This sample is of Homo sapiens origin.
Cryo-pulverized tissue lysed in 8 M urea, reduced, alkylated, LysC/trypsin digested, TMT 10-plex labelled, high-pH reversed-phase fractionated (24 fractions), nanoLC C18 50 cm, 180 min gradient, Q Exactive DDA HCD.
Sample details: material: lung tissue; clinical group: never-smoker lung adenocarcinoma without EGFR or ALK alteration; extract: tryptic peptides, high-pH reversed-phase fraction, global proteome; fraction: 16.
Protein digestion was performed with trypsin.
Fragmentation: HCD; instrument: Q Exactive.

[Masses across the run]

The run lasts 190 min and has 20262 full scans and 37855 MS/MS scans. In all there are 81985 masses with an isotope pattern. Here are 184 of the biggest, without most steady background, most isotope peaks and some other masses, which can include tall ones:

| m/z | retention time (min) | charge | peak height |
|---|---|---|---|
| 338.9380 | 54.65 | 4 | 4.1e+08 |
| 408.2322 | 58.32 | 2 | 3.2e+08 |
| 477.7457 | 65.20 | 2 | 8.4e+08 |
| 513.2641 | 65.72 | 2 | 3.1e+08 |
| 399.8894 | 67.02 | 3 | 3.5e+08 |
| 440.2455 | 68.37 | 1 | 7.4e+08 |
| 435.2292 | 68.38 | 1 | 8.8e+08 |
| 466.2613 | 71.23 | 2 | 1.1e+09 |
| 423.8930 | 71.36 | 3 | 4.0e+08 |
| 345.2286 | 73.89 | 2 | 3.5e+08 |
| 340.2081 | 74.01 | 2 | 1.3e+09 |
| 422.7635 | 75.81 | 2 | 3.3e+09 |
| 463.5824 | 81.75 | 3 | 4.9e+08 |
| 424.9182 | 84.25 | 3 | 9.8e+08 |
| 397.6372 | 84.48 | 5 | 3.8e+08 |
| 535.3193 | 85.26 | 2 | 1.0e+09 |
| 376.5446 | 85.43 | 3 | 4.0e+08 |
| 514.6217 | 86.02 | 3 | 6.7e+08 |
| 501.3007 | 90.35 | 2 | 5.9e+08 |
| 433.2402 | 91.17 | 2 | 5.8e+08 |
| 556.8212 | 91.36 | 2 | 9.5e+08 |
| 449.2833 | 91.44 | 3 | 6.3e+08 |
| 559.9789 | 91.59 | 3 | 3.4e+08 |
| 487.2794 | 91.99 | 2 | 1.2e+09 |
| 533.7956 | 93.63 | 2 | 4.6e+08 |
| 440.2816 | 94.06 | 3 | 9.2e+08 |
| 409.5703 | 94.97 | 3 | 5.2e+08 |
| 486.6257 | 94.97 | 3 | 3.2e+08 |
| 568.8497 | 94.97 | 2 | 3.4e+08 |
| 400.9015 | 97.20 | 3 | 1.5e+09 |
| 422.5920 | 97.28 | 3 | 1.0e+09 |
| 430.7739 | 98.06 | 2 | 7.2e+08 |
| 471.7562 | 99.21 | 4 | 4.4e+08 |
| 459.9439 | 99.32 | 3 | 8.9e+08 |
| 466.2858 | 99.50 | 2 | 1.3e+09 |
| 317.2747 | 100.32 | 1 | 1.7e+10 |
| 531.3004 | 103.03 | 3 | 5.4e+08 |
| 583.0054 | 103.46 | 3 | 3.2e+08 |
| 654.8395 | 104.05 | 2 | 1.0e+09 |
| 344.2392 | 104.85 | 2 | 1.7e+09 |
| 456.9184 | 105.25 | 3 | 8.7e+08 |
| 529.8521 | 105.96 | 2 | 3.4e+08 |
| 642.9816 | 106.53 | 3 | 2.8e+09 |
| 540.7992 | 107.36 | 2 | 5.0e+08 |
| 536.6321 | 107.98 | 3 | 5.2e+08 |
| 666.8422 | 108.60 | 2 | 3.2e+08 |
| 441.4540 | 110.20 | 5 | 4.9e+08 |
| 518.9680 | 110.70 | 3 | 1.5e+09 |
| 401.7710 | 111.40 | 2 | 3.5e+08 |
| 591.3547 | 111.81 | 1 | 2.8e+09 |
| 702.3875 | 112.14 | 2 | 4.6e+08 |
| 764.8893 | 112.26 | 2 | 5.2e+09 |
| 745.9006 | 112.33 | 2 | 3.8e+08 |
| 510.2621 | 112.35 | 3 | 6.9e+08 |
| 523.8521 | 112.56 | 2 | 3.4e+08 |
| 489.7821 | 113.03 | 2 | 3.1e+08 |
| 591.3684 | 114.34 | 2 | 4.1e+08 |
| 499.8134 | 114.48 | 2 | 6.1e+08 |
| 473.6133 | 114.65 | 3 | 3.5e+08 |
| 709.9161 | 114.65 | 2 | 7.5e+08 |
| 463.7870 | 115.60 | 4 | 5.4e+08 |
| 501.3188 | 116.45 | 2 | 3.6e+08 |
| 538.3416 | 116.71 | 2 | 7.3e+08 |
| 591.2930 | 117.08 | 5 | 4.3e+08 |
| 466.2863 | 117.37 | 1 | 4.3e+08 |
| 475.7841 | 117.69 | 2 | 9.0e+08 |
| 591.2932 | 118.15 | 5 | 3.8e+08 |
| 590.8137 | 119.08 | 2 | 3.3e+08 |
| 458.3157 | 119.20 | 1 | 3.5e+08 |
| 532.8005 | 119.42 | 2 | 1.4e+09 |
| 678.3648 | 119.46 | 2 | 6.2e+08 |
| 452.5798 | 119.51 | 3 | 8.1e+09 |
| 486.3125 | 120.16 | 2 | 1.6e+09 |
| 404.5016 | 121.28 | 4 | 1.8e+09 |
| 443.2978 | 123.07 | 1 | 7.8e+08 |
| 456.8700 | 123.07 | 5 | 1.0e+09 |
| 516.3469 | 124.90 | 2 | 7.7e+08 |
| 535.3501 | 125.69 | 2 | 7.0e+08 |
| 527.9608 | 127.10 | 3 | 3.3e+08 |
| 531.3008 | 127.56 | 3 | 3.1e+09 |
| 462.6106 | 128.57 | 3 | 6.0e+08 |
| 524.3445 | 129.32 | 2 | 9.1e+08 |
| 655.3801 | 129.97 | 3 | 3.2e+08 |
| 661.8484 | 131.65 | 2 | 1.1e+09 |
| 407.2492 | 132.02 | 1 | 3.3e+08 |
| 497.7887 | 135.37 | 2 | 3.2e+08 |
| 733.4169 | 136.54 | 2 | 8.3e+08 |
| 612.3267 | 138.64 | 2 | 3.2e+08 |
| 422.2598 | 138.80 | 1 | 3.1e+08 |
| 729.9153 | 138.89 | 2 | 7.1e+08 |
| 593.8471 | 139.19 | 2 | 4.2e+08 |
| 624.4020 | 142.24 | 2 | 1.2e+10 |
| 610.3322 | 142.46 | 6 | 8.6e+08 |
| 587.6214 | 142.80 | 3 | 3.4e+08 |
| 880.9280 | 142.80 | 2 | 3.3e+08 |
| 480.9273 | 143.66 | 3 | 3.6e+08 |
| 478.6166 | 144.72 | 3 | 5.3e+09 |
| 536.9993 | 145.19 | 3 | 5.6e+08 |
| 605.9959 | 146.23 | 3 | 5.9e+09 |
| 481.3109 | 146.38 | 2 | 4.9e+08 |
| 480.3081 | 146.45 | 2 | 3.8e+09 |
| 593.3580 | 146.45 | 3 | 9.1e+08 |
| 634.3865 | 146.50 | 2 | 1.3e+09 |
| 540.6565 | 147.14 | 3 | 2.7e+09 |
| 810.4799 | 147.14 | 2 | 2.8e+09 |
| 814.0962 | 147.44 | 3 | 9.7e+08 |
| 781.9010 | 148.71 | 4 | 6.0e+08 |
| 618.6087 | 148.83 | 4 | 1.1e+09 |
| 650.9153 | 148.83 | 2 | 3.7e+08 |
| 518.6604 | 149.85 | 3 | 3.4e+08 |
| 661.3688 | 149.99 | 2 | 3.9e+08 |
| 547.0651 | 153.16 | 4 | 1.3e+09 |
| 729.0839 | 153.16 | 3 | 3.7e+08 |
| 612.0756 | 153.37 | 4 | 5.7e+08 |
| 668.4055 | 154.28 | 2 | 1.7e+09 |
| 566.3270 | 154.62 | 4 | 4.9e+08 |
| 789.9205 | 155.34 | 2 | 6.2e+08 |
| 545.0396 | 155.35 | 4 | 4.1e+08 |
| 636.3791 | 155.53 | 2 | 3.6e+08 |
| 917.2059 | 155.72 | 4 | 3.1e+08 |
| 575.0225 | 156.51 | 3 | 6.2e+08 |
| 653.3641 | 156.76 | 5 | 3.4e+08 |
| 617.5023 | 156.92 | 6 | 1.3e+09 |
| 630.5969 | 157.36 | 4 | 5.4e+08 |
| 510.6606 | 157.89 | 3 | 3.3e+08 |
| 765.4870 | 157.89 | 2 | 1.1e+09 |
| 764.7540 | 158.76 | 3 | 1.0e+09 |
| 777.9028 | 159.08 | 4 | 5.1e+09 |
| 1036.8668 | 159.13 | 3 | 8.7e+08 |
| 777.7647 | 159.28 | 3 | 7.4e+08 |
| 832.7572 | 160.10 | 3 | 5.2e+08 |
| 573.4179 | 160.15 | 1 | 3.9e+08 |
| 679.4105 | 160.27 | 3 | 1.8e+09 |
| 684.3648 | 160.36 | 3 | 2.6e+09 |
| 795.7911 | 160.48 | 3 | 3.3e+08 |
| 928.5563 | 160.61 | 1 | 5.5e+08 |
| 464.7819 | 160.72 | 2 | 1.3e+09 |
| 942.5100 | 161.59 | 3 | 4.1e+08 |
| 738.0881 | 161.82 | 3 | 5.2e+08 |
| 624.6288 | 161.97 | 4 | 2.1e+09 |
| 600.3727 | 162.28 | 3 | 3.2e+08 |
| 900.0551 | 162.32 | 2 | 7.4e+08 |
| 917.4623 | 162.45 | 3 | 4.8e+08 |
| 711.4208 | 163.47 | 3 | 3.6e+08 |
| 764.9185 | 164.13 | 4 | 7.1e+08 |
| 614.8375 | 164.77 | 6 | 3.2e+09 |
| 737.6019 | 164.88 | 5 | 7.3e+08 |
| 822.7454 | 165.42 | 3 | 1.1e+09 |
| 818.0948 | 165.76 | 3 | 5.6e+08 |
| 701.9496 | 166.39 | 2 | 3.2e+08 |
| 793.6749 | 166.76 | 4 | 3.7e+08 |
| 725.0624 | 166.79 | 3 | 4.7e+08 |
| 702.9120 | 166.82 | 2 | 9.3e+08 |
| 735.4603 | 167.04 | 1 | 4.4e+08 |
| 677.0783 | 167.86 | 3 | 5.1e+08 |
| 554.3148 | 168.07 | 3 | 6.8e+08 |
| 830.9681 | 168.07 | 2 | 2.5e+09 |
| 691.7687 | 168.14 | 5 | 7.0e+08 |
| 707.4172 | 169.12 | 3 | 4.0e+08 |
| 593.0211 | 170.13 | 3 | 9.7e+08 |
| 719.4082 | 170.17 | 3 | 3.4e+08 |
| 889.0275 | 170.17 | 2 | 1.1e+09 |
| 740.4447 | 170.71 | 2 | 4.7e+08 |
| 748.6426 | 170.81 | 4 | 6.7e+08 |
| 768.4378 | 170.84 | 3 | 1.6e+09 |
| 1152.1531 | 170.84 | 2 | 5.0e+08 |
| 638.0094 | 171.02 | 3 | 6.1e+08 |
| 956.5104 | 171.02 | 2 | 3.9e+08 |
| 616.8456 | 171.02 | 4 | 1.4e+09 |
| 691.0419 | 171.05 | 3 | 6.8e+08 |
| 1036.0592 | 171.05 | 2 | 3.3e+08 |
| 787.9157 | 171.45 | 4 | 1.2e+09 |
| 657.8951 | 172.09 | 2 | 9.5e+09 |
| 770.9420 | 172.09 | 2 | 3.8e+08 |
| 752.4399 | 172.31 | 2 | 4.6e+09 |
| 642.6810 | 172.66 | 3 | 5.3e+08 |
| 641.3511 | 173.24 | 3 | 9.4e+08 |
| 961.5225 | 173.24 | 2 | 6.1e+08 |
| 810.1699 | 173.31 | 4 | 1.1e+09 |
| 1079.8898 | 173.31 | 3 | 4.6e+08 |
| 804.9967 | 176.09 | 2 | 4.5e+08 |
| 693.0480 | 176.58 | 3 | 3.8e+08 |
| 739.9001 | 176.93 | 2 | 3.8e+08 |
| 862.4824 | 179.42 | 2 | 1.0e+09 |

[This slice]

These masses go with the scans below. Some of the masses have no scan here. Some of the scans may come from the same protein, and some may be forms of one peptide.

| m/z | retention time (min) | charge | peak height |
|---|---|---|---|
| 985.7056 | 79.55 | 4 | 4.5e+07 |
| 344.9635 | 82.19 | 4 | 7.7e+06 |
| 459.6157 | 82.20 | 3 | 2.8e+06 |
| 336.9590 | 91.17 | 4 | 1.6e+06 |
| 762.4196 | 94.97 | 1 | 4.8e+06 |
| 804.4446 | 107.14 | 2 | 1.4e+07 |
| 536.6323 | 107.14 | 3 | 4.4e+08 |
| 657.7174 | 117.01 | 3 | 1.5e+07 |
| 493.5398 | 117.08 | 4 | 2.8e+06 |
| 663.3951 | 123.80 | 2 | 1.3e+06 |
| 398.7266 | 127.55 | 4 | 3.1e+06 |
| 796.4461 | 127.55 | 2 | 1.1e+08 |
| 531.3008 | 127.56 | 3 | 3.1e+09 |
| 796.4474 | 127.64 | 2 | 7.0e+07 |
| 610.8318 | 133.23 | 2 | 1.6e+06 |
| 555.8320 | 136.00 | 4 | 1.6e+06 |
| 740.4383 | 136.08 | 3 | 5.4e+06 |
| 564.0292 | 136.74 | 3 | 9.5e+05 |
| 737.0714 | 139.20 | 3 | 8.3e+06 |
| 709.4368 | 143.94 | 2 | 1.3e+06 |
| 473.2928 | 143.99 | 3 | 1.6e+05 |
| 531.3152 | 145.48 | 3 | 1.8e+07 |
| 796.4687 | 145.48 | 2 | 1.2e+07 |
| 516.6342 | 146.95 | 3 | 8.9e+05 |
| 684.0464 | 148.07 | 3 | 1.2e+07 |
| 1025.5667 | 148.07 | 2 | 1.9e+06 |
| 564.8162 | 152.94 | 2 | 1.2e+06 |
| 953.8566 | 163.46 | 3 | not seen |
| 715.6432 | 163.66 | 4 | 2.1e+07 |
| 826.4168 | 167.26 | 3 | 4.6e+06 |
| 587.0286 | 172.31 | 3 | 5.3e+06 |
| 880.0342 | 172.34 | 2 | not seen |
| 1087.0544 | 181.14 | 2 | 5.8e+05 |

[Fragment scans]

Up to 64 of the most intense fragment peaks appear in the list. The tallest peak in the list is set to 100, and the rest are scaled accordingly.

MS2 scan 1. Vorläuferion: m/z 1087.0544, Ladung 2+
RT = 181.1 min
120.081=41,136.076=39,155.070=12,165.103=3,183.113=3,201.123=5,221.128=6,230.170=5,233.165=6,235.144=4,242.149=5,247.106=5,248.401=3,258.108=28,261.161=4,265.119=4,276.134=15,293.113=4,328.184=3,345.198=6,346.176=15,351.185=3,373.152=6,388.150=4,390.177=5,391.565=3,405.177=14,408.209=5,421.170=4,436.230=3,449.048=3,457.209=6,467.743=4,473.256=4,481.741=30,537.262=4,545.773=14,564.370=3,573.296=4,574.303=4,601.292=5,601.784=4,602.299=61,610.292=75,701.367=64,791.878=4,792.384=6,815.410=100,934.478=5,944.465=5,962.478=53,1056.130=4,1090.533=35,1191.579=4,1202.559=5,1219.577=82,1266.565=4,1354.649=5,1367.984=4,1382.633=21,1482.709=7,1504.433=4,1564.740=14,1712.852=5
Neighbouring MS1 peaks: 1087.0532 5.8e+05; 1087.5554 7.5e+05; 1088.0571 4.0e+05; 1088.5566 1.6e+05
Suggested sequence: [TMT6plex]-DQEVNFQEYVTFLGALA
Confidence: 0.99
Other contenders: none
What each peak is: 120.08 [imm F], 136.08 [imm Y], 183.11 [int. VT-H2O], 201.12 [int. VT], 230.17 [intact tag], 233.17 [int. FL-CO], 242.15 [int. LGA], 258.11 [int. QE], 261.16 [int. FL], 265.12 [int. EY-CO], 276.13 [int. FQ], 293.11 [int. EY], 345.20 [b1], 390.18 [int. NFQ], 405.18 [int. FQE], 421.17 [int. QEY], 473.26 [b2], 574.30 [a3], 602.30 [b3], 701.37 [b4], 815.41 [b5], 934.48 [a6], 944.47 [b6-H2O], 962.48 [b6], 1090.53 [b7], 1191.58 [a8], 1202.56 [b8-NH3], 1219.58 [b8], 1354.65 [a9], 1382.63 [b9], 1564.74 [b11-H2O]

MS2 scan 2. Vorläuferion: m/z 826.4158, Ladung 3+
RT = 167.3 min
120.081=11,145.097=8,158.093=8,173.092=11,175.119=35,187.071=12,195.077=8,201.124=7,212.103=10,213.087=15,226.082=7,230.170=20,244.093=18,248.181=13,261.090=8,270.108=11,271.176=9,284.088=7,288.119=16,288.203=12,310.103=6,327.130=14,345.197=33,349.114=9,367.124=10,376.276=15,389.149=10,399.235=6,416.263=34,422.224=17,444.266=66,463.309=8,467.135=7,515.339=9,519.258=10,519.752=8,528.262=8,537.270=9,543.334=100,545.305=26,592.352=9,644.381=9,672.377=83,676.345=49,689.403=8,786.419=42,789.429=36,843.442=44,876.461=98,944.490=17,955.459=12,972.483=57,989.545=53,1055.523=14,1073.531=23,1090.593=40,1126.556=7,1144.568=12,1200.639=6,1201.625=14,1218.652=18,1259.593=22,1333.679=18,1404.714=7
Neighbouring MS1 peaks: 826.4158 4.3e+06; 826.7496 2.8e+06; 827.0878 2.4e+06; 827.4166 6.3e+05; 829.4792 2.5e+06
Suggested sequence: [TMT6plex]-DVVENGETADQTLSLMEQLR
Confidence: 0.99
Other contenders: none
What each peak is: 145.10 [int. TA-CO], 158.09 [y1-NH3], 173.09 [int. TA], 175.12 [y1], 187.07 [int. GE], 201.12 [int. LS], 226.08 [int. EN-H2O], 230.17 [intact tag], 244.09 [int. EN], 261.09 [int. ME], 270.11 [int. GET-H2O], 271.18 [y2-NH3], 288.12 [int. GET], 288.20 [y2], 345.20 [b1], 389.15 [int. MEQ], 399.24 [y3-NH3], 416.26 [y3], 444.27 [b2], 515.34 [a3], 543.33 [b3], 545.31 [y4], 644.38 [a4], 672.38 [b4], 676.35 [y5], 786.42 [b5], 789.43 [y6], 843.44 [b6], 876.46 [y7], 944.49 [a7], 955.46 [b7-NH3], 972.48 [b7], 989.55 [y8], 1055.52 [b8-H2O], 1073.53 [b8], 1090.59 [y9], 1126.56 [b9-H2O], 1144.57 [b9], 1200.64 [y10-H2O], 1201.63 [y10-NH3], 1218.65 [y10], 1259.59 [b10], 1333.68 [y11], 1404.71 [y12]

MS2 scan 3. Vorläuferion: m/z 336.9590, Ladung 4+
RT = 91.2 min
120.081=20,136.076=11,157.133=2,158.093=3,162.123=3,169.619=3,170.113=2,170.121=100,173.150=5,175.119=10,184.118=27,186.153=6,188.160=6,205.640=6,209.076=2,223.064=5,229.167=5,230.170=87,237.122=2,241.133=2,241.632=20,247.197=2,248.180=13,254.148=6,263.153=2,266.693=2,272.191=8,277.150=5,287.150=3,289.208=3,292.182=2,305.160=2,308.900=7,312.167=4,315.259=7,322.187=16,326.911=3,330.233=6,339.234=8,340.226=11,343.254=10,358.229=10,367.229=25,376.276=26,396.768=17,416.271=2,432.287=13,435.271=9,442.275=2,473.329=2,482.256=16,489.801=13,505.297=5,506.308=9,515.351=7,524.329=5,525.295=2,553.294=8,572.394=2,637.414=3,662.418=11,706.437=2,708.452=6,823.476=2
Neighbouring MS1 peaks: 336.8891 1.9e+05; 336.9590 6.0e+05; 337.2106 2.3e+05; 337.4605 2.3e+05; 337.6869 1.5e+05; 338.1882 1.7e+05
Suggested sequence: [TMT6plex]-HDAIFRK[TMT6plex]
Confidence: 0.99
Other contenders: none
What each peak is: 120.08 [imm F], 184.12 [b1++], 230.17 [intact tag], 241.63 [b2++], 266.69 [y2++], 277.15 [b3++], 339.23 [a1], 340.23 [y3++], 367.23 [b1], 376.28 [y1], 396.77 [y4++], 432.29 [y5++], 482.26 [b2], 489.80 [y6++], 515.35 [y2-NH3], 525.30 [a3], 553.29 [b3], 662.42 [y3-NH3]

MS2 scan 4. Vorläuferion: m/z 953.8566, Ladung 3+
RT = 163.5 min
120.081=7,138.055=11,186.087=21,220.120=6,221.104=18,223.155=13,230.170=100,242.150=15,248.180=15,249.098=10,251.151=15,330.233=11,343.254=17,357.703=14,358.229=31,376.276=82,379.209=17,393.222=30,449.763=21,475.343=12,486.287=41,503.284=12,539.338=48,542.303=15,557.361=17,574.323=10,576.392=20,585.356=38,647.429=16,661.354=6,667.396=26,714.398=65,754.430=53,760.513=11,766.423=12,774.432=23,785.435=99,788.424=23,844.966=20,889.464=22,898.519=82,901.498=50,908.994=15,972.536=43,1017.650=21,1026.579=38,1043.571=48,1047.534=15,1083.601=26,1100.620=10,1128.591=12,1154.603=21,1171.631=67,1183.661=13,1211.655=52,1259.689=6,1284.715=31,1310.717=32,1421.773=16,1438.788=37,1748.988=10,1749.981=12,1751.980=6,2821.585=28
Suggested sequence: [TMT6plex]-QQVEALQGQVQHLQAAFSQYK[TMT6plex]
Confidence: 0.99
Other contenders: none
What each peak is: 120.08 [imm F], 186.09 [int. QG], 223.16 [int. HL-CO], 230.17 [intact tag], 242.15 [int. LQ], 251.15 [int. HL], 330.23 [a1], 358.23 [b1], 376.28 [y1], 379.21 [int. QHL], 486.29 [b2], 539.34 [y2], 557.36 [a3], 585.36 [b3], 667.40 [y3], 714.40 [b4], 754.43 [y4], 785.44 [b5], 788.42 [b12++], 844.97 [b13++], 898.52 [b6], 901.50 [y5], 908.99 [b14++], 972.54 [y6], 1026.58 [b7], 1043.57 [y7], 1083.60 [b8], 1154.60 [y8-NH3], 1171.63 [y8], 1183.66 [a9], 1211.66 [b9], 1284.72 [y9], 1310.72 [b10], 1421.77 [y10], 1438.79 [b11]

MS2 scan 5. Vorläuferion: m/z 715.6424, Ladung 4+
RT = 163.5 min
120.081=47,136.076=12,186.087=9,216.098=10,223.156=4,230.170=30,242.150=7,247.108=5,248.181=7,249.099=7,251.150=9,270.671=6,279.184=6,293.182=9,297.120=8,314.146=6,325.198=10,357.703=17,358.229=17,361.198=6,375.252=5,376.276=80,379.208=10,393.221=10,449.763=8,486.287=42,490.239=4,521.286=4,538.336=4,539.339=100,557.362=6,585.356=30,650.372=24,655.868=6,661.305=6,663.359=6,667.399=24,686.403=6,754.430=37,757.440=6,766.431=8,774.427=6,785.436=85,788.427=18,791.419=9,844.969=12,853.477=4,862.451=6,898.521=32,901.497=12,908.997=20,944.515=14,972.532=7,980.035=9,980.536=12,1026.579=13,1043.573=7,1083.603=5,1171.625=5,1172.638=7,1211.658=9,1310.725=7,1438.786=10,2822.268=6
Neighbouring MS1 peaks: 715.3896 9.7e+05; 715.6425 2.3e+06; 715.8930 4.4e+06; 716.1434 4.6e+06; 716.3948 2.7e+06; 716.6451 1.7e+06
Same neutral mass as scan 4, in a different charge state and at about the same time. Shared peaks include scan 4's y1, y2, y3, y4, y5, y6, y7 and y8.
Suggested sequence: [TMT6plex]-QQVEALQGQVQHLQAAFSQYK[TMT6plex]
Confidence: 0.99
Other contenders: none
What each peak is: 120.08 [imm F], 136.08 [imm Y], 186.09 [int. QG], 216.10 [int. SQ], 223.16 [int. HL-CO], 230.17 [intact tag], 242.15 [int. LQ], 251.15 [int. HL], 314.15 [int. QGQ], 358.23 [b1], 376.28 [y1], 379.21 [int. QHL], 486.29 [b2], 539.34 [y2], 557.36 [a3], 585.36 [b3], 650.37 [y3-NH3], 667.40 [y3], 754.43 [y4], 757.44 [a5], 785.44 [b5], 788.43 [b12++], 844.97 [b13++], 898.52 [b6], 901.50 [y5], 909.00 [b14++], 944.52 [b15++], 972.53 [y6], 980.04 [b16++], 980.54 [b16++ isotope], 1026.58 [b7], 1043.57 [y7], 1083.60 [b8], 1171.63 [y8], 1172.64 [y8 isotope], 1211.66 [b9], 1310.73 [b10], 1438.79 [b11]

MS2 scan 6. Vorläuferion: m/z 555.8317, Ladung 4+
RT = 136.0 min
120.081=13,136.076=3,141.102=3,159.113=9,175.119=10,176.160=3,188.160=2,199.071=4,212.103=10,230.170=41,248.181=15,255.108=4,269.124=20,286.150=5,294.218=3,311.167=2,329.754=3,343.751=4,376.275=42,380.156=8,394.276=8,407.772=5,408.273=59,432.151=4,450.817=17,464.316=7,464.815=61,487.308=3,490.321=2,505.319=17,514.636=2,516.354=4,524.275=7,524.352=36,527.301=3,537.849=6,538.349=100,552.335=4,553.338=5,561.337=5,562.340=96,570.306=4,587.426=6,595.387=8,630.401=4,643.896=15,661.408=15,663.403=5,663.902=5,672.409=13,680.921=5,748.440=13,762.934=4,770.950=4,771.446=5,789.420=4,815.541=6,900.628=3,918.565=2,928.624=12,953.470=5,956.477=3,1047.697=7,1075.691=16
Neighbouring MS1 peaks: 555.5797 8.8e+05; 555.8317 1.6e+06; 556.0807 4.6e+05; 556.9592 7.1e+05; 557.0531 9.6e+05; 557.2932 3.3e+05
Suggested sequence: [TMT6plex]-K[TMT6plex]VELFPNGQSVGEK[TMT6plex] picked at isotope +1
Confidence: 0.99
Other contenders: none
What each peak is: 120.08 [imm F], 212.10 [int. PN], 230.17 [intact tag], 269.12 [int. PNG], 294.22 [b1++], 343.75 [b2++], 376.28 [y1], 408.27 [b3++], 464.82 [b4++], 487.31 [y2-H2O], 505.32 [y2], 538.35 [b5++], 562.34 [y3], 587.43 [b1], 643.90 [b7++], 661.41 [y4], 663.40 [b8-H2O++], 663.90 [b8-H2O++ isotope], 672.41 [b8++], 748.44 [y5], 770.95 [b10-H2O++], 771.45 [b10-NH3++], 815.54 [b3], 900.63 [a4], 928.62 [b4], 1047.70 [a5], 1075.69 [b5]

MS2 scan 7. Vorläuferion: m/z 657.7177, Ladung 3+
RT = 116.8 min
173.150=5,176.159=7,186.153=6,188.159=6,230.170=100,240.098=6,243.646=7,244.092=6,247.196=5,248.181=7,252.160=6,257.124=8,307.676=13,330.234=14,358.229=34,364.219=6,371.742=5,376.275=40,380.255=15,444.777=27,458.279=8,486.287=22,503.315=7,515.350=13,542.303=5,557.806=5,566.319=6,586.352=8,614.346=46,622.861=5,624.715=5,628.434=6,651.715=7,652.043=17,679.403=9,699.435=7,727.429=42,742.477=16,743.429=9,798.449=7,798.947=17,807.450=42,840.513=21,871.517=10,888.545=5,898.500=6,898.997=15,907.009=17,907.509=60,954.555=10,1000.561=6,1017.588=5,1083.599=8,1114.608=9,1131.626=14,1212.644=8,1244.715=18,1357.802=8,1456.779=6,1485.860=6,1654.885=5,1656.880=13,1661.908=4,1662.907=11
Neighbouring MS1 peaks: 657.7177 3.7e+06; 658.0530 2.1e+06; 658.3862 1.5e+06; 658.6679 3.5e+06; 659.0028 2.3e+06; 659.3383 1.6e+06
Suggested sequence: [TMT6plex]-QQQLLNEENLRK[TMT6plex]
Confidence: 0.99
Other contenders: none
What each peak is: 230.17 [intact tag], 244.09 [int. NE], 257.12 [int. QQ], 330.23 [a1], 358.23 [b1], 371.74 [y4-NH3++], 376.28 [y1], 380.26 [y4++], 444.78 [y5++], 486.29 [b2], 515.35 [y2-NH3], 557.81 [y7-NH3++], 566.32 [y7++], 586.35 [a3], 614.35 [b3], 622.86 [y8++], 628.43 [y3-NH3], 651.72 [parent-H2O+++], 652.04 [parent-NH3+++], 679.40 [y9++], 699.44 [a4], 727.43 [b4], 742.48 [y4-NH3], 743.43 [y10++], 798.95 [y11-NH3++], 840.51 [b5], 871.52 [y5-NH3], 888.55 [y5], 954.56 [b6], 1000.56 [y6-NH3], 1017.59 [y6], 1083.60 [b7], 1114.61 [y7-NH3], 1131.63 [y7], 1212.64 [b8], 1244.72 [y8], 1357.80 [y9], 1485.86 [y10]

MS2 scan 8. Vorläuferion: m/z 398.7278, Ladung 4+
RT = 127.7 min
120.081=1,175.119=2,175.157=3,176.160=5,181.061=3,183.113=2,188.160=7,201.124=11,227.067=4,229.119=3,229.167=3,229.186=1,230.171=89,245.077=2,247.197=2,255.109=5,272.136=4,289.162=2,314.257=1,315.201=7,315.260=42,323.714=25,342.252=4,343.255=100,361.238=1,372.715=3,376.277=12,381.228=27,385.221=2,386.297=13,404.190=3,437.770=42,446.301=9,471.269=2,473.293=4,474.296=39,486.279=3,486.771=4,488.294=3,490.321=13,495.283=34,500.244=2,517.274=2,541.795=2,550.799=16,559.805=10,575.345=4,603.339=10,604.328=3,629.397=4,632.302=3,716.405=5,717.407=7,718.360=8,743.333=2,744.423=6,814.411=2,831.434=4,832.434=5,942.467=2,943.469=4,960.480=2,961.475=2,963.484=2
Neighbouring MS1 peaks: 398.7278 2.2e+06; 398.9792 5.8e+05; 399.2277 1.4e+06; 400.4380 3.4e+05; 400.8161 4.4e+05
Suggested sequence: [TMT6plex]-LMEDLDRNK[TMT6plex]
Confidence: 0.99
Other contenders: none
What each peak is: 201.12 [int. DL-CO], 227.07 [int. ED-H2O], 229.12 [int. DL], 230.17 [intact tag], 245.08 [int. ED], 272.14 [int. DR], 315.20 [y3-NH3++], 315.26 [a1], 323.71 [y3++], 343.26 [b1], 372.72 [y4-NH3++], 376.28 [y1], 381.23 [y4++], 385.22 [int. LDR], 437.77 [y5++], 446.30 [a2], 473.29 [y2-NH3], 474.30 [b2], 486.28 [y6-H2O++], 486.77 [y6-NH3++], 490.32 [y2], 495.28 [y6++], 500.24 [int. DLDR], 550.80 [y7-H2O++], 559.81 [y7++], 575.35 [a3], 603.34 [b3], 629.40 [y3-NH3], 718.36 [b4], 744.42 [y4-NH3]

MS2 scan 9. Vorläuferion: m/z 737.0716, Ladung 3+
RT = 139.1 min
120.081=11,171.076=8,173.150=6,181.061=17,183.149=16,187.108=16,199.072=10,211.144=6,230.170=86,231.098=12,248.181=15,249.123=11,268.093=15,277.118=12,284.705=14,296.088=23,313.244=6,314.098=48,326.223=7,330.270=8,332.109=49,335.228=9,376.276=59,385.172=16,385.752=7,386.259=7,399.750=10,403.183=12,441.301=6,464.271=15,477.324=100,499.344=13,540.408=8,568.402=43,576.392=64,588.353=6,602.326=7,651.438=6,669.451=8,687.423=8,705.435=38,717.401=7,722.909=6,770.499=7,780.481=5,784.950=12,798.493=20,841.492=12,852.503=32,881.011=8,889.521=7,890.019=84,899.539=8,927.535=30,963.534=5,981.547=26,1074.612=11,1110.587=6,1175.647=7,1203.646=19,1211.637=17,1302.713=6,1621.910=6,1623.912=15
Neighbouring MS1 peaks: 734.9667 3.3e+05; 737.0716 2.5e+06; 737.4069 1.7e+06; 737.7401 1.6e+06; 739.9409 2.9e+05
Suggested sequence: ESDVPLK[TMT6plex]TEEFEVTK[TMT6plex]
Confidence: 0.99
Other contenders: none
What each peak is: 120.08 [imm F], 183.15 [int. PL-CO], 199.07 [b2-H2O], 211.14 [int. PL], 230.17 [intact tag], 231.10 [int. TE], 249.12 [int. EF-CO], 277.12 [int. EF], 314.10 [b3-H2O], 332.11 [b3], 376.28 [y1], 477.32 [y2], 568.40 [int. PLK[TMT6plex]], 576.39 [y3], 588.35 [int. K[TMT6plex]TE], 669.45 [int. PLK[TMT6plex]T], 687.42 [y4-H2O], 705.44 [y4], 717.40 [int. K[TMT6plex]TEE], 784.95 [y9++], 798.49 [int. PLK[TMT6plex]TE], 841.49 [y10++], 852.50 [y5], 881.01 [y11-H2O++], 890.02 [y11++], 927.54 [int. PLK[TMT6plex]TEE], 963.53 [y6-H2O], 981.55 [y6], 1110.59 [y7], 1211.64 [y8]

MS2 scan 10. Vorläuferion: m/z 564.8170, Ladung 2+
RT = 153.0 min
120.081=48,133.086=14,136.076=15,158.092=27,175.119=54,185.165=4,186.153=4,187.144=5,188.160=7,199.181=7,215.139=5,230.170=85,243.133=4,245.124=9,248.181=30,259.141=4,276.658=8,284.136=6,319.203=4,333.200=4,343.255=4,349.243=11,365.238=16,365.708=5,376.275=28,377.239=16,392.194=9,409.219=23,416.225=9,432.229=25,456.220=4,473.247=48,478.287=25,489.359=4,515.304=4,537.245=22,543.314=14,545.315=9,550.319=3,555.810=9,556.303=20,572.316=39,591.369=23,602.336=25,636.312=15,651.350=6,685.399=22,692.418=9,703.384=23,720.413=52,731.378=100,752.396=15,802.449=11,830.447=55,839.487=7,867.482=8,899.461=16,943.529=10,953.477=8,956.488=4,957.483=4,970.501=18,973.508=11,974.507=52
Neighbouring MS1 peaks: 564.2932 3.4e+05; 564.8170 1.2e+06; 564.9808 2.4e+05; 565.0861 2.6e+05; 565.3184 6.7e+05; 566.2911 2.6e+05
Suggested sequence: [TMT6plex]-FTLEFSR
Confidence: 0.99
Other contenders: none
What each peak is: 120.08 [imm F], 158.09 [y1-NH3], 175.12 [y1], 230.17 [intact tag], 245.12 [y2-NH3], 349.24 [a1], 377.24 [b1], 392.19 [y3-NH3], 409.22 [y3], 478.29 [b2], 555.81 [parent-H2O++], 556.30 [parent-NH3++], 591.37 [b3], 651.35 [y5], 692.42 [a4], 720.41 [b4], 752.40 [y6], 839.49 [a5], 867.48 [b5]

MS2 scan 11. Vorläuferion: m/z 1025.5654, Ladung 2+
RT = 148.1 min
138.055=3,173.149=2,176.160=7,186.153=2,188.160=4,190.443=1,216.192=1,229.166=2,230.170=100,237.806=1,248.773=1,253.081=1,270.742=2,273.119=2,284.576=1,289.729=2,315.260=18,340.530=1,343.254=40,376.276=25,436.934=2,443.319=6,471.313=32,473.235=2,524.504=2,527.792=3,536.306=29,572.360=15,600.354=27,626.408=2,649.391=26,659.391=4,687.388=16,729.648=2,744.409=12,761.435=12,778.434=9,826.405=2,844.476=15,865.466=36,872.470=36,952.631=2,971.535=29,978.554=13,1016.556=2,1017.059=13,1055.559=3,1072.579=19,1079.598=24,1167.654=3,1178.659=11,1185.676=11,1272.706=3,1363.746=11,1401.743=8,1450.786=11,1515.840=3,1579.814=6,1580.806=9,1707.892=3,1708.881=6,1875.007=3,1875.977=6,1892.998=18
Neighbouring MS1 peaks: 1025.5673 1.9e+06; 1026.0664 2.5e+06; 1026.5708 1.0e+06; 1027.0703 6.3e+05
Suggested sequence: [TMT6plex]-LQESGQVTISELC[Carbamidomethyl]K[TMT6plex]
Confidence: 0.99
Other contenders: none
What each peak is: 230.17 [intact tag], 273.12 [int. SGQ], 315.26 [a1], 343.25 [b1], 376.28 [y1], 443.32 [a2], 471.31 [b2], 536.31 [y2], 572.36 [a3], 600.35 [b3], 649.39 [y3], 659.39 [a4], 687.39 [b4], 744.41 [b5], 778.43 [y4], 844.48 [a6], 865.47 [y5], 872.47 [b6], 971.54 [b7], 978.55 [y6], 1016.56 [parent-H2O++], 1017.06 [parent-NH3++], 1055.56 [b8-NH3], 1072.58 [b8], 1079.60 [y7], 1167.65 [b9-H2O], 1178.66 [y8], 1185.68 [b9], 1272.71 [b10], 1363.75 [y10], 1401.74 [b11], 1450.79 [y11], 1579.81 [y12], 1580.81 [y12 isotope], 1707.89 [y13], 1708.88 [y13 isotope]

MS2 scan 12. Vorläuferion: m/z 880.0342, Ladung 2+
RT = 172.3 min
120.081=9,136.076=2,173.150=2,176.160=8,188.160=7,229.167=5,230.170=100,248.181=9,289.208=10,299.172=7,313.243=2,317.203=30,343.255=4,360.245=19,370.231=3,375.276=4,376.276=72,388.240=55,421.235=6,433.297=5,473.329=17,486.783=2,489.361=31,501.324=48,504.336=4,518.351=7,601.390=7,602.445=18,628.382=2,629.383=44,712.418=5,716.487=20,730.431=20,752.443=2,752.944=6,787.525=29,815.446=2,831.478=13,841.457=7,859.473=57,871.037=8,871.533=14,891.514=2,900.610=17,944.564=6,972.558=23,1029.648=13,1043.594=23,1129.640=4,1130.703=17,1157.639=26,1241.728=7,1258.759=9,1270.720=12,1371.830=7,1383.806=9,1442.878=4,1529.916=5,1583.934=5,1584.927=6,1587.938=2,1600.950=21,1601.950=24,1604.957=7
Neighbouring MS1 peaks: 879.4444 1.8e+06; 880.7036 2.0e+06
Suggested sequence: [TMT6plex]-SALQTEIANLLK[TMT6plex]
Confidence: 0.90
Other contenders: none
What each peak is: 230.17 [intact tag], 289.21 [a1], 299.17 [int. IAN], 317.20 [b1], 360.25 [a2], 370.23 [b2-H2O], 376.28 [y1], 388.24 [b2], 473.33 [a3], 489.36 [y2], 501.32 [b3], 601.39 [a4], 602.45 [y3], 629.38 [b4], 712.42 [b5-H2O], 716.49 [y4], 730.43 [b5], 787.53 [y5], 831.48 [a6], 841.46 [b6-H2O], 859.47 [b6], 871.04 [parent-H2O++], 871.53 [parent-NH3++], 900.61 [y6], 944.56 [a7], 972.56 [b7], 1029.65 [y7], 1043.59 [b8], 1129.64 [a9], 1130.70 [y8], 1157.64 [b9], 1241.73 [y9-NH3], 1258.76 [y9], 1270.72 [b10], 1371.83 [y10], 1383.81 [b11], 1442.88 [y11]

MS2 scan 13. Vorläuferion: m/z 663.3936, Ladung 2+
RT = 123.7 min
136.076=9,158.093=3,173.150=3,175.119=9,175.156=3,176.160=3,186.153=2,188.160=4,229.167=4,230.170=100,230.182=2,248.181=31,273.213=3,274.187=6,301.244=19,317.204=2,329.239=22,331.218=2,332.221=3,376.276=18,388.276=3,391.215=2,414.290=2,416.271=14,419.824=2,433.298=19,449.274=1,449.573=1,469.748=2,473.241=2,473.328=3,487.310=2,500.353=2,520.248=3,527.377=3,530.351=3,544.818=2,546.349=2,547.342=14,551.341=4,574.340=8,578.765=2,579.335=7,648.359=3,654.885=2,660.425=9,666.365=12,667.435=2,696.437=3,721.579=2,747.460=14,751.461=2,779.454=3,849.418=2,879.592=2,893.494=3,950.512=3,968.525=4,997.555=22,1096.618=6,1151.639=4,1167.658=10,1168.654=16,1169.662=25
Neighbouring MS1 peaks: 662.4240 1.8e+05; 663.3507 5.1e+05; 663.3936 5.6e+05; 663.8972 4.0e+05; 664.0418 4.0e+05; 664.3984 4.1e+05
Suggested sequence: [TMT6plex]-VSYSLNGK[TMT6plex]
Confidence: 0.99
Other contenders: none
What each peak is: 136.08 [imm Y], 230.17 [intact tag], 301.24 [a1], 329.24 [b1], 376.28 [y1], 388.28 [a2], 416.27 [b2], 433.30 [y2], 547.34 [y3], 551.34 [a3], 579.34 [b3], 648.36 [b4-H2O], 654.89 [parent-NH3++], 660.43 [y4], 666.37 [b4], 747.46 [y5], 751.46 [a5], 779.45 [b5], 893.49 [b6], 950.51 [b7], 997.56 [y7]

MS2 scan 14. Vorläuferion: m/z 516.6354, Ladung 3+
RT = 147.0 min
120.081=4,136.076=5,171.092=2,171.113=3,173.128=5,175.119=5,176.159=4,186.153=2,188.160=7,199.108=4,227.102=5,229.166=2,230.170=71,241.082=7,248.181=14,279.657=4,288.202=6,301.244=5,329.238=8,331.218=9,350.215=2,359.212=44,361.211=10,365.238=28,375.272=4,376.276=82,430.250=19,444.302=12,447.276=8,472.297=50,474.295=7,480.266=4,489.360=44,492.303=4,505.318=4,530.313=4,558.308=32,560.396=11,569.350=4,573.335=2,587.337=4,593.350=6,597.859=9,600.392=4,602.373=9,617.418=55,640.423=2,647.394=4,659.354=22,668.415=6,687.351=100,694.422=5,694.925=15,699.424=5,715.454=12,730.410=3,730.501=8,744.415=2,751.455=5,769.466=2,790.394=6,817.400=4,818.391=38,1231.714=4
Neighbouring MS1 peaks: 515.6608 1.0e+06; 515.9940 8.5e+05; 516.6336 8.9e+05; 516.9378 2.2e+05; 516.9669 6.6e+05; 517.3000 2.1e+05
Suggested sequence: [TMT6plex]-EAQEMIGALK[TMT6plex]
Confidence: 0.99
Other contenders: none
What each peak is: 171.11 [int. IG], 230.17 [intact tag], 331.22 [a1], 359.21 [b1], 376.28 [y1], 430.25 [b2], 489.36 [y2], 530.31 [a3], 558.31 [b3], 560.40 [y3], 600.39 [y4-NH3], 617.42 [y4], 659.35 [a4], 687.35 [b4], 730.50 [y5], 790.39 [a5], 818.39 [b5]

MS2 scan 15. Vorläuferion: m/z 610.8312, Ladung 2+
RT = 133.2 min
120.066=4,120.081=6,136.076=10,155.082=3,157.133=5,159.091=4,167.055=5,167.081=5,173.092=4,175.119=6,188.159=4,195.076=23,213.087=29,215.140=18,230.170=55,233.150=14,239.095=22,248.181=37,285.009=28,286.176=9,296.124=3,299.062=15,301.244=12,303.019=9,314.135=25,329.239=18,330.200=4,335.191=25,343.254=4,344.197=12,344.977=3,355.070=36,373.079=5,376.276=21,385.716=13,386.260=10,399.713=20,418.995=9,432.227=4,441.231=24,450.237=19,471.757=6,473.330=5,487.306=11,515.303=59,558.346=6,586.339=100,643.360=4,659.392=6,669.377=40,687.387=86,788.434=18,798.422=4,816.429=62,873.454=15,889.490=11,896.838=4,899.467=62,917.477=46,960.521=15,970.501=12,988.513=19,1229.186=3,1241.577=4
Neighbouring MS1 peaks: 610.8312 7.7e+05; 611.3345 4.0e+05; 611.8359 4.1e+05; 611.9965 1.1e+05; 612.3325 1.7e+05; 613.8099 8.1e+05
Suggested sequence: [TMT6plex]-VGEATETALT
Confidence: 0.99
Other contenders: none
What each peak is: 120.07 [y1], 155.08 [int. AT-H2O], 173.09 [int. AT], 215.14 [y2-H2O], 230.17 [intact tag], 233.15 [y2], 286.18 [y3-H2O], 301.24 [a1], 329.24 [b1], 386.26 [b2], 487.31 [a3], 515.30 [b3], 558.35 [a4], 586.34 [b4], 659.39 [a5], 669.38 [b5-H2O], 687.39 [b5], 788.43 [a6], 798.42 [b6-H2O], 816.43 [b6], 899.47 [b7-H2O], 917.48 [b7], 960.52 [a8], 970.50 [b8-H2O], 988.51 [b8]

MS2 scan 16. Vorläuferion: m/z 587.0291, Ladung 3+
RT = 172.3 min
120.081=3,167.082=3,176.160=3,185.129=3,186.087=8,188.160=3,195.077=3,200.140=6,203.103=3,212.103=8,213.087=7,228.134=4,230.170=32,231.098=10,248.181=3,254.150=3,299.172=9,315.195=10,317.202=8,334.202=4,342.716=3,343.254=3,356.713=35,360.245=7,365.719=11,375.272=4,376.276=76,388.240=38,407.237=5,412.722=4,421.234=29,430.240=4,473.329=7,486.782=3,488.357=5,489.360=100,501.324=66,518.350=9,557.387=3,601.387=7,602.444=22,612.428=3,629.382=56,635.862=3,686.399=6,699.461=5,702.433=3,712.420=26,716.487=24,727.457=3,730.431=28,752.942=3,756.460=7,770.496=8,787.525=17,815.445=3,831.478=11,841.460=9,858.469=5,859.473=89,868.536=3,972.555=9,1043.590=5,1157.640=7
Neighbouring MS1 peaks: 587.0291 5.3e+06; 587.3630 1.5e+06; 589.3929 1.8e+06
The same neutral mass as scan 12, in a different charge state and at about the same time. Shared peaks include that scan's b7, b8, b9, y1, y2, y3, y4 and y5.
Suggested sequence: [TMT6plex]-SALQTEIANLLK[TMT6plex]
Confidence: 0.99
Other contenders: none
What each peak is: 185.13 [int. AL], 186.09 [int. AN], 200.14 [int. NL-CO], 203.10 [int. TE-CO], 213.09 [int. TE-H2O], 228.13 [int. NL], 230.17 [intact tag], 231.10 [int. TE], 299.17 [int. IAN], 317.20 [b1], 360.25 [a2], 376.28 [y1], 388.24 [b2], 473.33 [a3], 489.36 [y2], 501.32 [b3], 601.39 [a4], 602.44 [y3], 629.38 [b4], 699.46 [y4-NH3], 702.43 [a5], 712.42 [b5-H2O], 716.49 [y4], 730.43 [b5], 770.50 [y5-NH3], 787.53 [y5], 831.48 [a6], 841.46 [b6-H2O], 859.47 [b6], 972.56 [b7], 1043.59 [b8], 1157.64 [b9]

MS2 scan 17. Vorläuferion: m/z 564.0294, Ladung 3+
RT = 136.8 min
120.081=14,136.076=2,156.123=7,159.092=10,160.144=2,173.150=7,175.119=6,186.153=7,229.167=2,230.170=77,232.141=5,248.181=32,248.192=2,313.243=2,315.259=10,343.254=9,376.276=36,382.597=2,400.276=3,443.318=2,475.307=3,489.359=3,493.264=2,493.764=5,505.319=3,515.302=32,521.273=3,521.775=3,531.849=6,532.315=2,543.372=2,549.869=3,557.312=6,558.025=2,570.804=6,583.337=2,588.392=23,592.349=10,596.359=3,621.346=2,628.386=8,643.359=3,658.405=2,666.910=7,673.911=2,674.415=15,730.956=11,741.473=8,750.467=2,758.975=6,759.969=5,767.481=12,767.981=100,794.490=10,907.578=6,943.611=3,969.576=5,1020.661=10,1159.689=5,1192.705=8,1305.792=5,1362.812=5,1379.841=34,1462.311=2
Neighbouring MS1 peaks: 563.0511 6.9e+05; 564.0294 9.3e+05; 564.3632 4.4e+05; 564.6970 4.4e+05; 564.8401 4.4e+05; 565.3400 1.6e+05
Suggested sequence: [TMT6plex]-IGDIIK[TMT6plex]SEK[TMT6plex]
Confidence: 0.99
Other contenders: none
What each peak is: 230.17 [intact tag], 315.26 [a1], 343.25 [b1], 376.28 [y1], 400.28 [b2], 475.31 [y4++], 505.32 [y2], 515.30 [b3], 531.85 [y5++], 549.87 [b6++], 558.03 [parent-H2O+++], 588.39 [y6++], 592.35 [y3], 628.39 [b4], 674.42 [y8++], 741.47 [b5]

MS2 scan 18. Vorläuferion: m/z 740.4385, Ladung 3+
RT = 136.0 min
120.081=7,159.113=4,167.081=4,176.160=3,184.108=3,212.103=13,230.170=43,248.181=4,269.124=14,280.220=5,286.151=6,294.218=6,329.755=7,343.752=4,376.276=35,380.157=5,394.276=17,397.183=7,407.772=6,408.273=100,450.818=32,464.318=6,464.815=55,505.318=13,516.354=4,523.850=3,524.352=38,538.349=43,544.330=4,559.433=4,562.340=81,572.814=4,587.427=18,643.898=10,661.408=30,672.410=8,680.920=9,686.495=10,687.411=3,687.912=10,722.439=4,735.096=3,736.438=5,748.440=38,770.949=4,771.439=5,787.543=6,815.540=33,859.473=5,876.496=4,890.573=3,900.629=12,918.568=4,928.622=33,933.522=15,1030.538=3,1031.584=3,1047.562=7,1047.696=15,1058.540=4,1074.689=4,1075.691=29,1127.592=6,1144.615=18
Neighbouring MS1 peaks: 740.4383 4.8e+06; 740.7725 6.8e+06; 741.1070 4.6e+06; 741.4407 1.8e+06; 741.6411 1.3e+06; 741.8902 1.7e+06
Suggested sequence: [TMT6plex]-K[TMT6plex]VELFPNGQSVGEK[TMT6plex]
Confidence: 0.99
Other contenders: none
What each peak is: 120.08 [imm F], 184.11 [int. PN-CO], 212.10 [int. PN], 230.17 [intact tag], 269.12 [int. PNG], 294.22 [b1++], 343.75 [b2++], 376.28 [y1], 397.18 [int. PNGQ], 408.27 [b3++], 464.82 [b4++], 505.32 [y2], 538.35 [b5++], 544.33 [y3-H2O], 559.43 [a1], 562.34 [y3], 572.81 [y9++], 587.43 [b1], 643.90 [b7++], 661.41 [y4], 672.41 [b8++], 686.50 [b2], 736.44 [b9++], 748.44 [y5], 770.95 [b10-H2O++], 771.44 [b10-NH3++], 787.54 [a3], 815.54 [b3], 859.47 [y6-NH3], 876.50 [y6], 900.63 [a4], 928.62 [b4], 933.52 [y7], 1030.54 [y8-NH3], 1047.56 [y8], 1047.70 [a5], 1075.69 [b5], 1127.59 [y9-NH3], 1144.62 [y9]

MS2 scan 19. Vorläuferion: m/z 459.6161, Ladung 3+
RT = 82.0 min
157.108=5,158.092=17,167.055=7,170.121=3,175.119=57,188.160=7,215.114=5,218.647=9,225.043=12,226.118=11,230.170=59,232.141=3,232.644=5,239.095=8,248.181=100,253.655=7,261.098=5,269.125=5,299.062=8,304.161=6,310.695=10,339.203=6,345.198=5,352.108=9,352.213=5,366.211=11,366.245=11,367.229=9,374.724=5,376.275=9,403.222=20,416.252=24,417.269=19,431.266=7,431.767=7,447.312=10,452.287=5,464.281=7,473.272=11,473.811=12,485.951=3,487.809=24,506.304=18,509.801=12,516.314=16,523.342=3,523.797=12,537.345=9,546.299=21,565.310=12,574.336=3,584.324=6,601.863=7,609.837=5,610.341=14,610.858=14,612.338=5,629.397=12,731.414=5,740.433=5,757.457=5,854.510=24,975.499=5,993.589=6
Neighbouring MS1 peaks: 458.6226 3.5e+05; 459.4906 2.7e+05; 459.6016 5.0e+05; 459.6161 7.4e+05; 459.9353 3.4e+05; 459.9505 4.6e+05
Suggested sequence: [TMT6plex]-HRPQLLVER
Confidence: 0.99
Other contenders: none
What each peak is: 157.11 [y1-H2O], 158.09 [y1-NH3], 175.12 [y1], 230.17 [intact tag], 253.66 [b2-NH3++], 304.16 [y2], 310.70 [b3++], 339.20 [int. PQL], 366.21 [b4-NH3++], 367.23 [b1], 374.72 [b4++], 431.27 [b5++], 431.77 [b5++ isotope], 452.29 [int. PQLL], 487.81 [b6++], 506.30 [b2-NH3], 516.31 [y4], 537.35 [b7++], 601.86 [b8++], 629.40 [y5], 731.41 [b4-NH3], 740.43 [y6-NH3], 757.46 [y6], 854.51 [y7], 993.59 [y8-NH3]

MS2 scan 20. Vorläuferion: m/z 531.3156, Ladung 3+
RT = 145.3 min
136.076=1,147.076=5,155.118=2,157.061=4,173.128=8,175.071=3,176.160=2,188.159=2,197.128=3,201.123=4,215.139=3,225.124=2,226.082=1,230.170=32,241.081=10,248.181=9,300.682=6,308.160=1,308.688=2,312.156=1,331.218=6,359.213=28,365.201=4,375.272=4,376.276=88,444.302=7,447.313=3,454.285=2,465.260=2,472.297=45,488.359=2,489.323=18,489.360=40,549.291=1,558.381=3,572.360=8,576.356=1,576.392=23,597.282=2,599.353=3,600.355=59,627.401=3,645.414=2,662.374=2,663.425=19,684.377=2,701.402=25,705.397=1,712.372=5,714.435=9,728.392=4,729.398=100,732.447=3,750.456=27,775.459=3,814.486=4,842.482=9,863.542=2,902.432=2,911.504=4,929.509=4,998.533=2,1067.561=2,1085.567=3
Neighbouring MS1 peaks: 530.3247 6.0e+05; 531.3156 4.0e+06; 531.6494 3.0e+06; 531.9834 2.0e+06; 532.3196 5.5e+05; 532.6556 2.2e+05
Suggested sequence: [TMT6plex]-ELQELSSSIK[TMT6plex]
Confidence: 0.99
Other contenders: none
What each peak is: 147.08 [int. SS-CO], 157.06 [int. SS-H2O], 173.13 [int. LS-CO], 175.07 [int. SS], 201.12 [int. LS], 230.17 [intact tag], 331.22 [a1], 359.21 [b1], 376.28 [y1], 444.30 [a2], 454.29 [b2-H2O], 472.30 [b2], 489.36 [y2], 558.38 [y3-H2O], 572.36 [a3], 576.39 [y3], 600.36 [b3], 645.41 [y4-H2O], 663.43 [y4], 701.40 [a4], 712.37 [b4-NH3], 729.40 [b4], 732.45 [y5-H2O], 750.46 [y5], 814.49 [a5], 842.48 [b5], 863.54 [y6], 911.50 [b6-H2O], 929.51 [b6], 998.53 [b7-H2O], 1085.57 [b8-H2O]

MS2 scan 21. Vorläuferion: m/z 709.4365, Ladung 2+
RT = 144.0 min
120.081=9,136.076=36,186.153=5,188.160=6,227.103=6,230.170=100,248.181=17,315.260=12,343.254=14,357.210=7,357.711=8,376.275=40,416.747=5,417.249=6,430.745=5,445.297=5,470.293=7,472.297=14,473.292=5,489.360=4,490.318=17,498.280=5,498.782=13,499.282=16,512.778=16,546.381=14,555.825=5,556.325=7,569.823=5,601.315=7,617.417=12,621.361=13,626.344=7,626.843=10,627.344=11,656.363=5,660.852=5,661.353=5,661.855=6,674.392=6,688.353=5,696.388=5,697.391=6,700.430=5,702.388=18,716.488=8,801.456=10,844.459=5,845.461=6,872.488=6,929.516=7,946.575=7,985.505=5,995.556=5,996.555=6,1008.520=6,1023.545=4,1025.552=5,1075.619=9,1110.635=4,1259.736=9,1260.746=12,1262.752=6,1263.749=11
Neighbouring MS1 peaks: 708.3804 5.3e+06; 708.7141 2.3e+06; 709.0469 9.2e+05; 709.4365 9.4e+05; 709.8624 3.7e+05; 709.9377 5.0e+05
Suggested sequence: [TMT6plex]-IETEVAGLK[TMT6plex]
Confidence: 0.99
Other contenders: none
What each peak is: 230.17 [intact tag], 315.26 [a1], 343.25 [b1], 376.28 [y1], 472.30 [b2], 489.36 [y2], 546.38 [y3], 617.42 [y4], 674.39 [a4], 700.43 [parent-H2O++], 702.39 [b4], 716.49 [y5], 801.46 [b5], 872.49 [b6], 929.52 [b7], 946.58 [y7], 1075.62 [y8]

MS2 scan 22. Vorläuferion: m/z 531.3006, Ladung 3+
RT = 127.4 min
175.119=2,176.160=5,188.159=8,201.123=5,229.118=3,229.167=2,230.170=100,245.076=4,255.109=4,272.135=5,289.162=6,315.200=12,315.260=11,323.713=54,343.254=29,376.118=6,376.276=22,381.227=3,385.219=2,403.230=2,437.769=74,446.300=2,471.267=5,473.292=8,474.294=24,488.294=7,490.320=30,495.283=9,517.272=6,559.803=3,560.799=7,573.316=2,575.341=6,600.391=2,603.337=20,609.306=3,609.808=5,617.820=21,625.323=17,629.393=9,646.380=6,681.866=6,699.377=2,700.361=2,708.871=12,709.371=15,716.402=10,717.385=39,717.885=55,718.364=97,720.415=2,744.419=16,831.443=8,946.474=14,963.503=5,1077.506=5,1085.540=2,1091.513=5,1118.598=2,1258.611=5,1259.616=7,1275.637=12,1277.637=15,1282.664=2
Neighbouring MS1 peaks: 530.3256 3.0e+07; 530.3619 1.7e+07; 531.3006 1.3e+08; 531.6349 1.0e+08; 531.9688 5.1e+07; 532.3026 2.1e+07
The same neutral mass as scan 8, at another charge and at about the same time. The peaks in common include scan 8's b4, y1, y2, y3++, y4++, y5++, y6++ and y7++.
Suggested sequence: [TMT6plex]-LMEDLDRNK[TMT6plex]
Confidence: 0.99
Other contenders: none
What each peak is: 201.12 [int. DL-CO], 229.12 [int. DL], 230.17 [intact tag], 245.08 [int. ED], 272.14 [int. DR], 315.20 [y3-NH3++], 315.26 [a1], 323.71 [y3++], 343.25 [b1], 376.12 [int. MED], 376.28 [y1], 381.23 [y4++], 385.22 [int. LDR], 437.77 [y5++], 446.30 [a2], 473.29 [y2-NH3], 474.29 [b2], 490.32 [y2], 495.28 [y6++], 559.80 [y7++], 575.34 [a3], 603.34 [b3], 625.32 [y8++], 629.39 [y3-NH3], 718.36 [b4], 744.42 [y4-NH3], 831.44 [b5], 946.47 [b6], 1085.54 [b7-NH3], 1118.60 [y7]

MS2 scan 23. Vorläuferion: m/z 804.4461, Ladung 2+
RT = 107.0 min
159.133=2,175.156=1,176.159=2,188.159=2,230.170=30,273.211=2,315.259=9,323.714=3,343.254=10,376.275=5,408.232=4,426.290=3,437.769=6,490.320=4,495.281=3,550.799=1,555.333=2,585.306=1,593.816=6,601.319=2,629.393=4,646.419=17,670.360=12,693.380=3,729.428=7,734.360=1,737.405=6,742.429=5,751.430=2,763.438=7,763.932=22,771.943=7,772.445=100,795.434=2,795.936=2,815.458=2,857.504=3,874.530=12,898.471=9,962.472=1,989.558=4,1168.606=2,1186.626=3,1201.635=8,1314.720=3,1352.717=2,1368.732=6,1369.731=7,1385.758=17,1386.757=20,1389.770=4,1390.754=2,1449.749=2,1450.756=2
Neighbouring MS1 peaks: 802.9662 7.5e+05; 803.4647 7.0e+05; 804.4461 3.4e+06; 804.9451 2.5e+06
Against scan 8, this peptide measures about 16.00 Da heavier. Shared peaks include scan 8's b1, y1, y2, y5++ and y6++. Shifted by that mass: that scan's b4 to 734.36.
Suggested sequence: [TMT6plex]-LM[Oxidation]EDLDRNK[TMT6plex]
Confidence: 0.99
Other contenders: none
What each peak is: 230.17 [intact tag], 315.26 [a1], 343.25 [b1], 376.28 [y1], 426.29 [b2-CH4SO], 437.77 [y5++], 490.32 [y2], 495.28 [y6++], 550.80 [y7-H2O++], 555.33 [b3-CH4SO], 601.32 [b3-H2O], 629.39 [y3-NH3], 646.42 [y3], 670.36 [b4-CH4SO], 734.36 [b4], 772.45 [parent-CH4SO++], 795.43 [parent-H2O++], 795.94 [parent-NH3++], 857.50 [y5-NH3], 874.53 [y5], 898.47 [b6-CH4SO], 962.47 [b6], 989.56 [y6], 1201.64 [y8-CH4SO]

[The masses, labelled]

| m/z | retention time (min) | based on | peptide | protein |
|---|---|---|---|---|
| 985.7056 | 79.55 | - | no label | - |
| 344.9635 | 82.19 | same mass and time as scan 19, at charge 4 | [TMT6plex]-HRPQLLVER | QARS1 |
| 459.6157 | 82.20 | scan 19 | [TMT6plex]-HRPQLLVER | QARS1 |
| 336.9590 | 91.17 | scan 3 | [TMT6plex]-HDAIFRK[TMT6plex] | EIF4G2 |
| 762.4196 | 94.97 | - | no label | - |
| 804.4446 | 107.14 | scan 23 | [TMT6plex]-LM[Oxidation]EDLDRNK[TMT6plex] | S100A6 |
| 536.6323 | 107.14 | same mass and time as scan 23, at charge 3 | [TMT6plex]-LM[Oxidation]EDLDRNK[TMT6plex] | S100A6 |
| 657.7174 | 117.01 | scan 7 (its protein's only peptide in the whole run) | [TMT6plex]-QQQLLNEENLRK[TMT6plex] | ATAD3A (or a close relative) (rests on one peptide) |
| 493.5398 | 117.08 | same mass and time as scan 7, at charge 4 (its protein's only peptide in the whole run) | [TMT6plex]-QQQLLNEENLRK[TMT6plex] | ATAD3A (or a close relative) (rests on one peptide) |
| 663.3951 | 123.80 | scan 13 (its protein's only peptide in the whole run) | [TMT6plex]-VSYSLNGK[TMT6plex] | NRP2 (rests on one peptide) |
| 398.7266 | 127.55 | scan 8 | [TMT6plex]-LMEDLDRNK[TMT6plex] | S100A6 |
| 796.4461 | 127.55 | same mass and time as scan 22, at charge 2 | [TMT6plex]-LMEDLDRNK[TMT6plex] | S100A6 |
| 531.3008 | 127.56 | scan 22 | [TMT6plex]-LMEDLDRNK[TMT6plex] | S100A6 |
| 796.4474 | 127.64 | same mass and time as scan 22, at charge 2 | [TMT6plex]-LMEDLDRNK[TMT6plex] | S100A6 |
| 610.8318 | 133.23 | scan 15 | [TMT6plex]-VGEATETALT | ATP2A2 (or a close relative) |
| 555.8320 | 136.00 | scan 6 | [TMT6plex]-K[TMT6plex]VELFPNGQSVGEK[TMT6plex] picked at isotope +1 | SFTPD |
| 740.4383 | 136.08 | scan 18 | [TMT6plex]-K[TMT6plex]VELFPNGQSVGEK[TMT6plex] | SFTPD |
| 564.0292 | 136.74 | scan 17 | [TMT6plex]-IGDIIK[TMT6plex]SEK[TMT6plex] | UFL1 |
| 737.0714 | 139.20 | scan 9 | ESDVPLK[TMT6plex]TEEFEVTK[TMT6plex] | MYDGF |
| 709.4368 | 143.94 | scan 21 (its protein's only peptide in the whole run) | [TMT6plex]-IETEVAGLK[TMT6plex] | MCUR1 (rests on one peptide) |
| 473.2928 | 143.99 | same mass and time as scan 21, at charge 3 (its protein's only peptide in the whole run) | [TMT6plex]-IETEVAGLK[TMT6plex] | MCUR1 (rests on one peptide) |
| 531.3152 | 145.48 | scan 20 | [TMT6plex]-ELQELSSSIK[TMT6plex] | UFL1 |
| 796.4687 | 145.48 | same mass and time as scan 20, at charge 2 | [TMT6plex]-ELQELSSSIK[TMT6plex] | UFL1 |
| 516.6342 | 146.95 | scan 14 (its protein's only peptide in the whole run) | [TMT6plex]-EAQEMIGALK[TMT6plex] | SPECC1L (rests on one peptide) |
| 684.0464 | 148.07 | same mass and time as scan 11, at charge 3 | [TMT6plex]-LQESGQVTISELC[Carbamidomethyl]K[TMT6plex] | UFL1 |
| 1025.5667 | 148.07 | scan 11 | [TMT6plex]-LQESGQVTISELC[Carbamidomethyl]K[TMT6plex] | UFL1 |
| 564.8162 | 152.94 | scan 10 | [TMT6plex]-FTLEFSR | ATP2A2 (or a close relative) |
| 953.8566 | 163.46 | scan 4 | [TMT6plex]-QQVEALQGQVQHLQAAFSQYK[TMT6plex] | SFTPD |
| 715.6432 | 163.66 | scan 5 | [TMT6plex]-QQVEALQGQVQHLQAAFSQYK[TMT6plex] | SFTPD |
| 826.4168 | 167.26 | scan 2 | [TMT6plex]-DVVENGETADQTLSLMEQLR | QARS1 |
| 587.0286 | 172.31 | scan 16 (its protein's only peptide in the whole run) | [TMT6plex]-SALQTEIANLLK[TMT6plex] | FOS (rests on one peptide) |
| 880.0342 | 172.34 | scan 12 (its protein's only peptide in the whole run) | [TMT6plex]-SALQTEIANLLK[TMT6plex] | FOS (rests on one peptide) |
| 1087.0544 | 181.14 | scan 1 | [TMT6plex]-DQEVNFQEYVTFLGALA | S100A6 |

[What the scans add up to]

- Scans 1, 8, 22 and 23: 2 peptides of Protein S100-A6 (S100A6, P06703). These scans cover residues 56-81 of its 90 residues.
- Scans 2 and 19: 2 peptides of Glutamine--tRNA ligase (QARS1, P47897). These scans cover residues 133-141 and 206-225 of its 775 residues.
- Scans 4, 5, 6 and 18: 2 peptides of Pulmonary surfactant-associated protein D (SFTPD, P35247). These scans cover residues 229-263 of its 375 residues.
- Scans 10 and 15: 2 peptides of Sarcoplasmic/endoplasmic reticulum calcium ATPase 2 (ATP2A2, P16615). These scans cover residues 437-446 and 483-489 of its 1042 residues. Each could also come from a close relative.
- Scans 11, 17 and 20: 3 peptides of E3 UFM1-protein ligase 1 (UFL1, O94874). These scans cover residues 97-105, 131-144 and 771-780 of its 794 residues.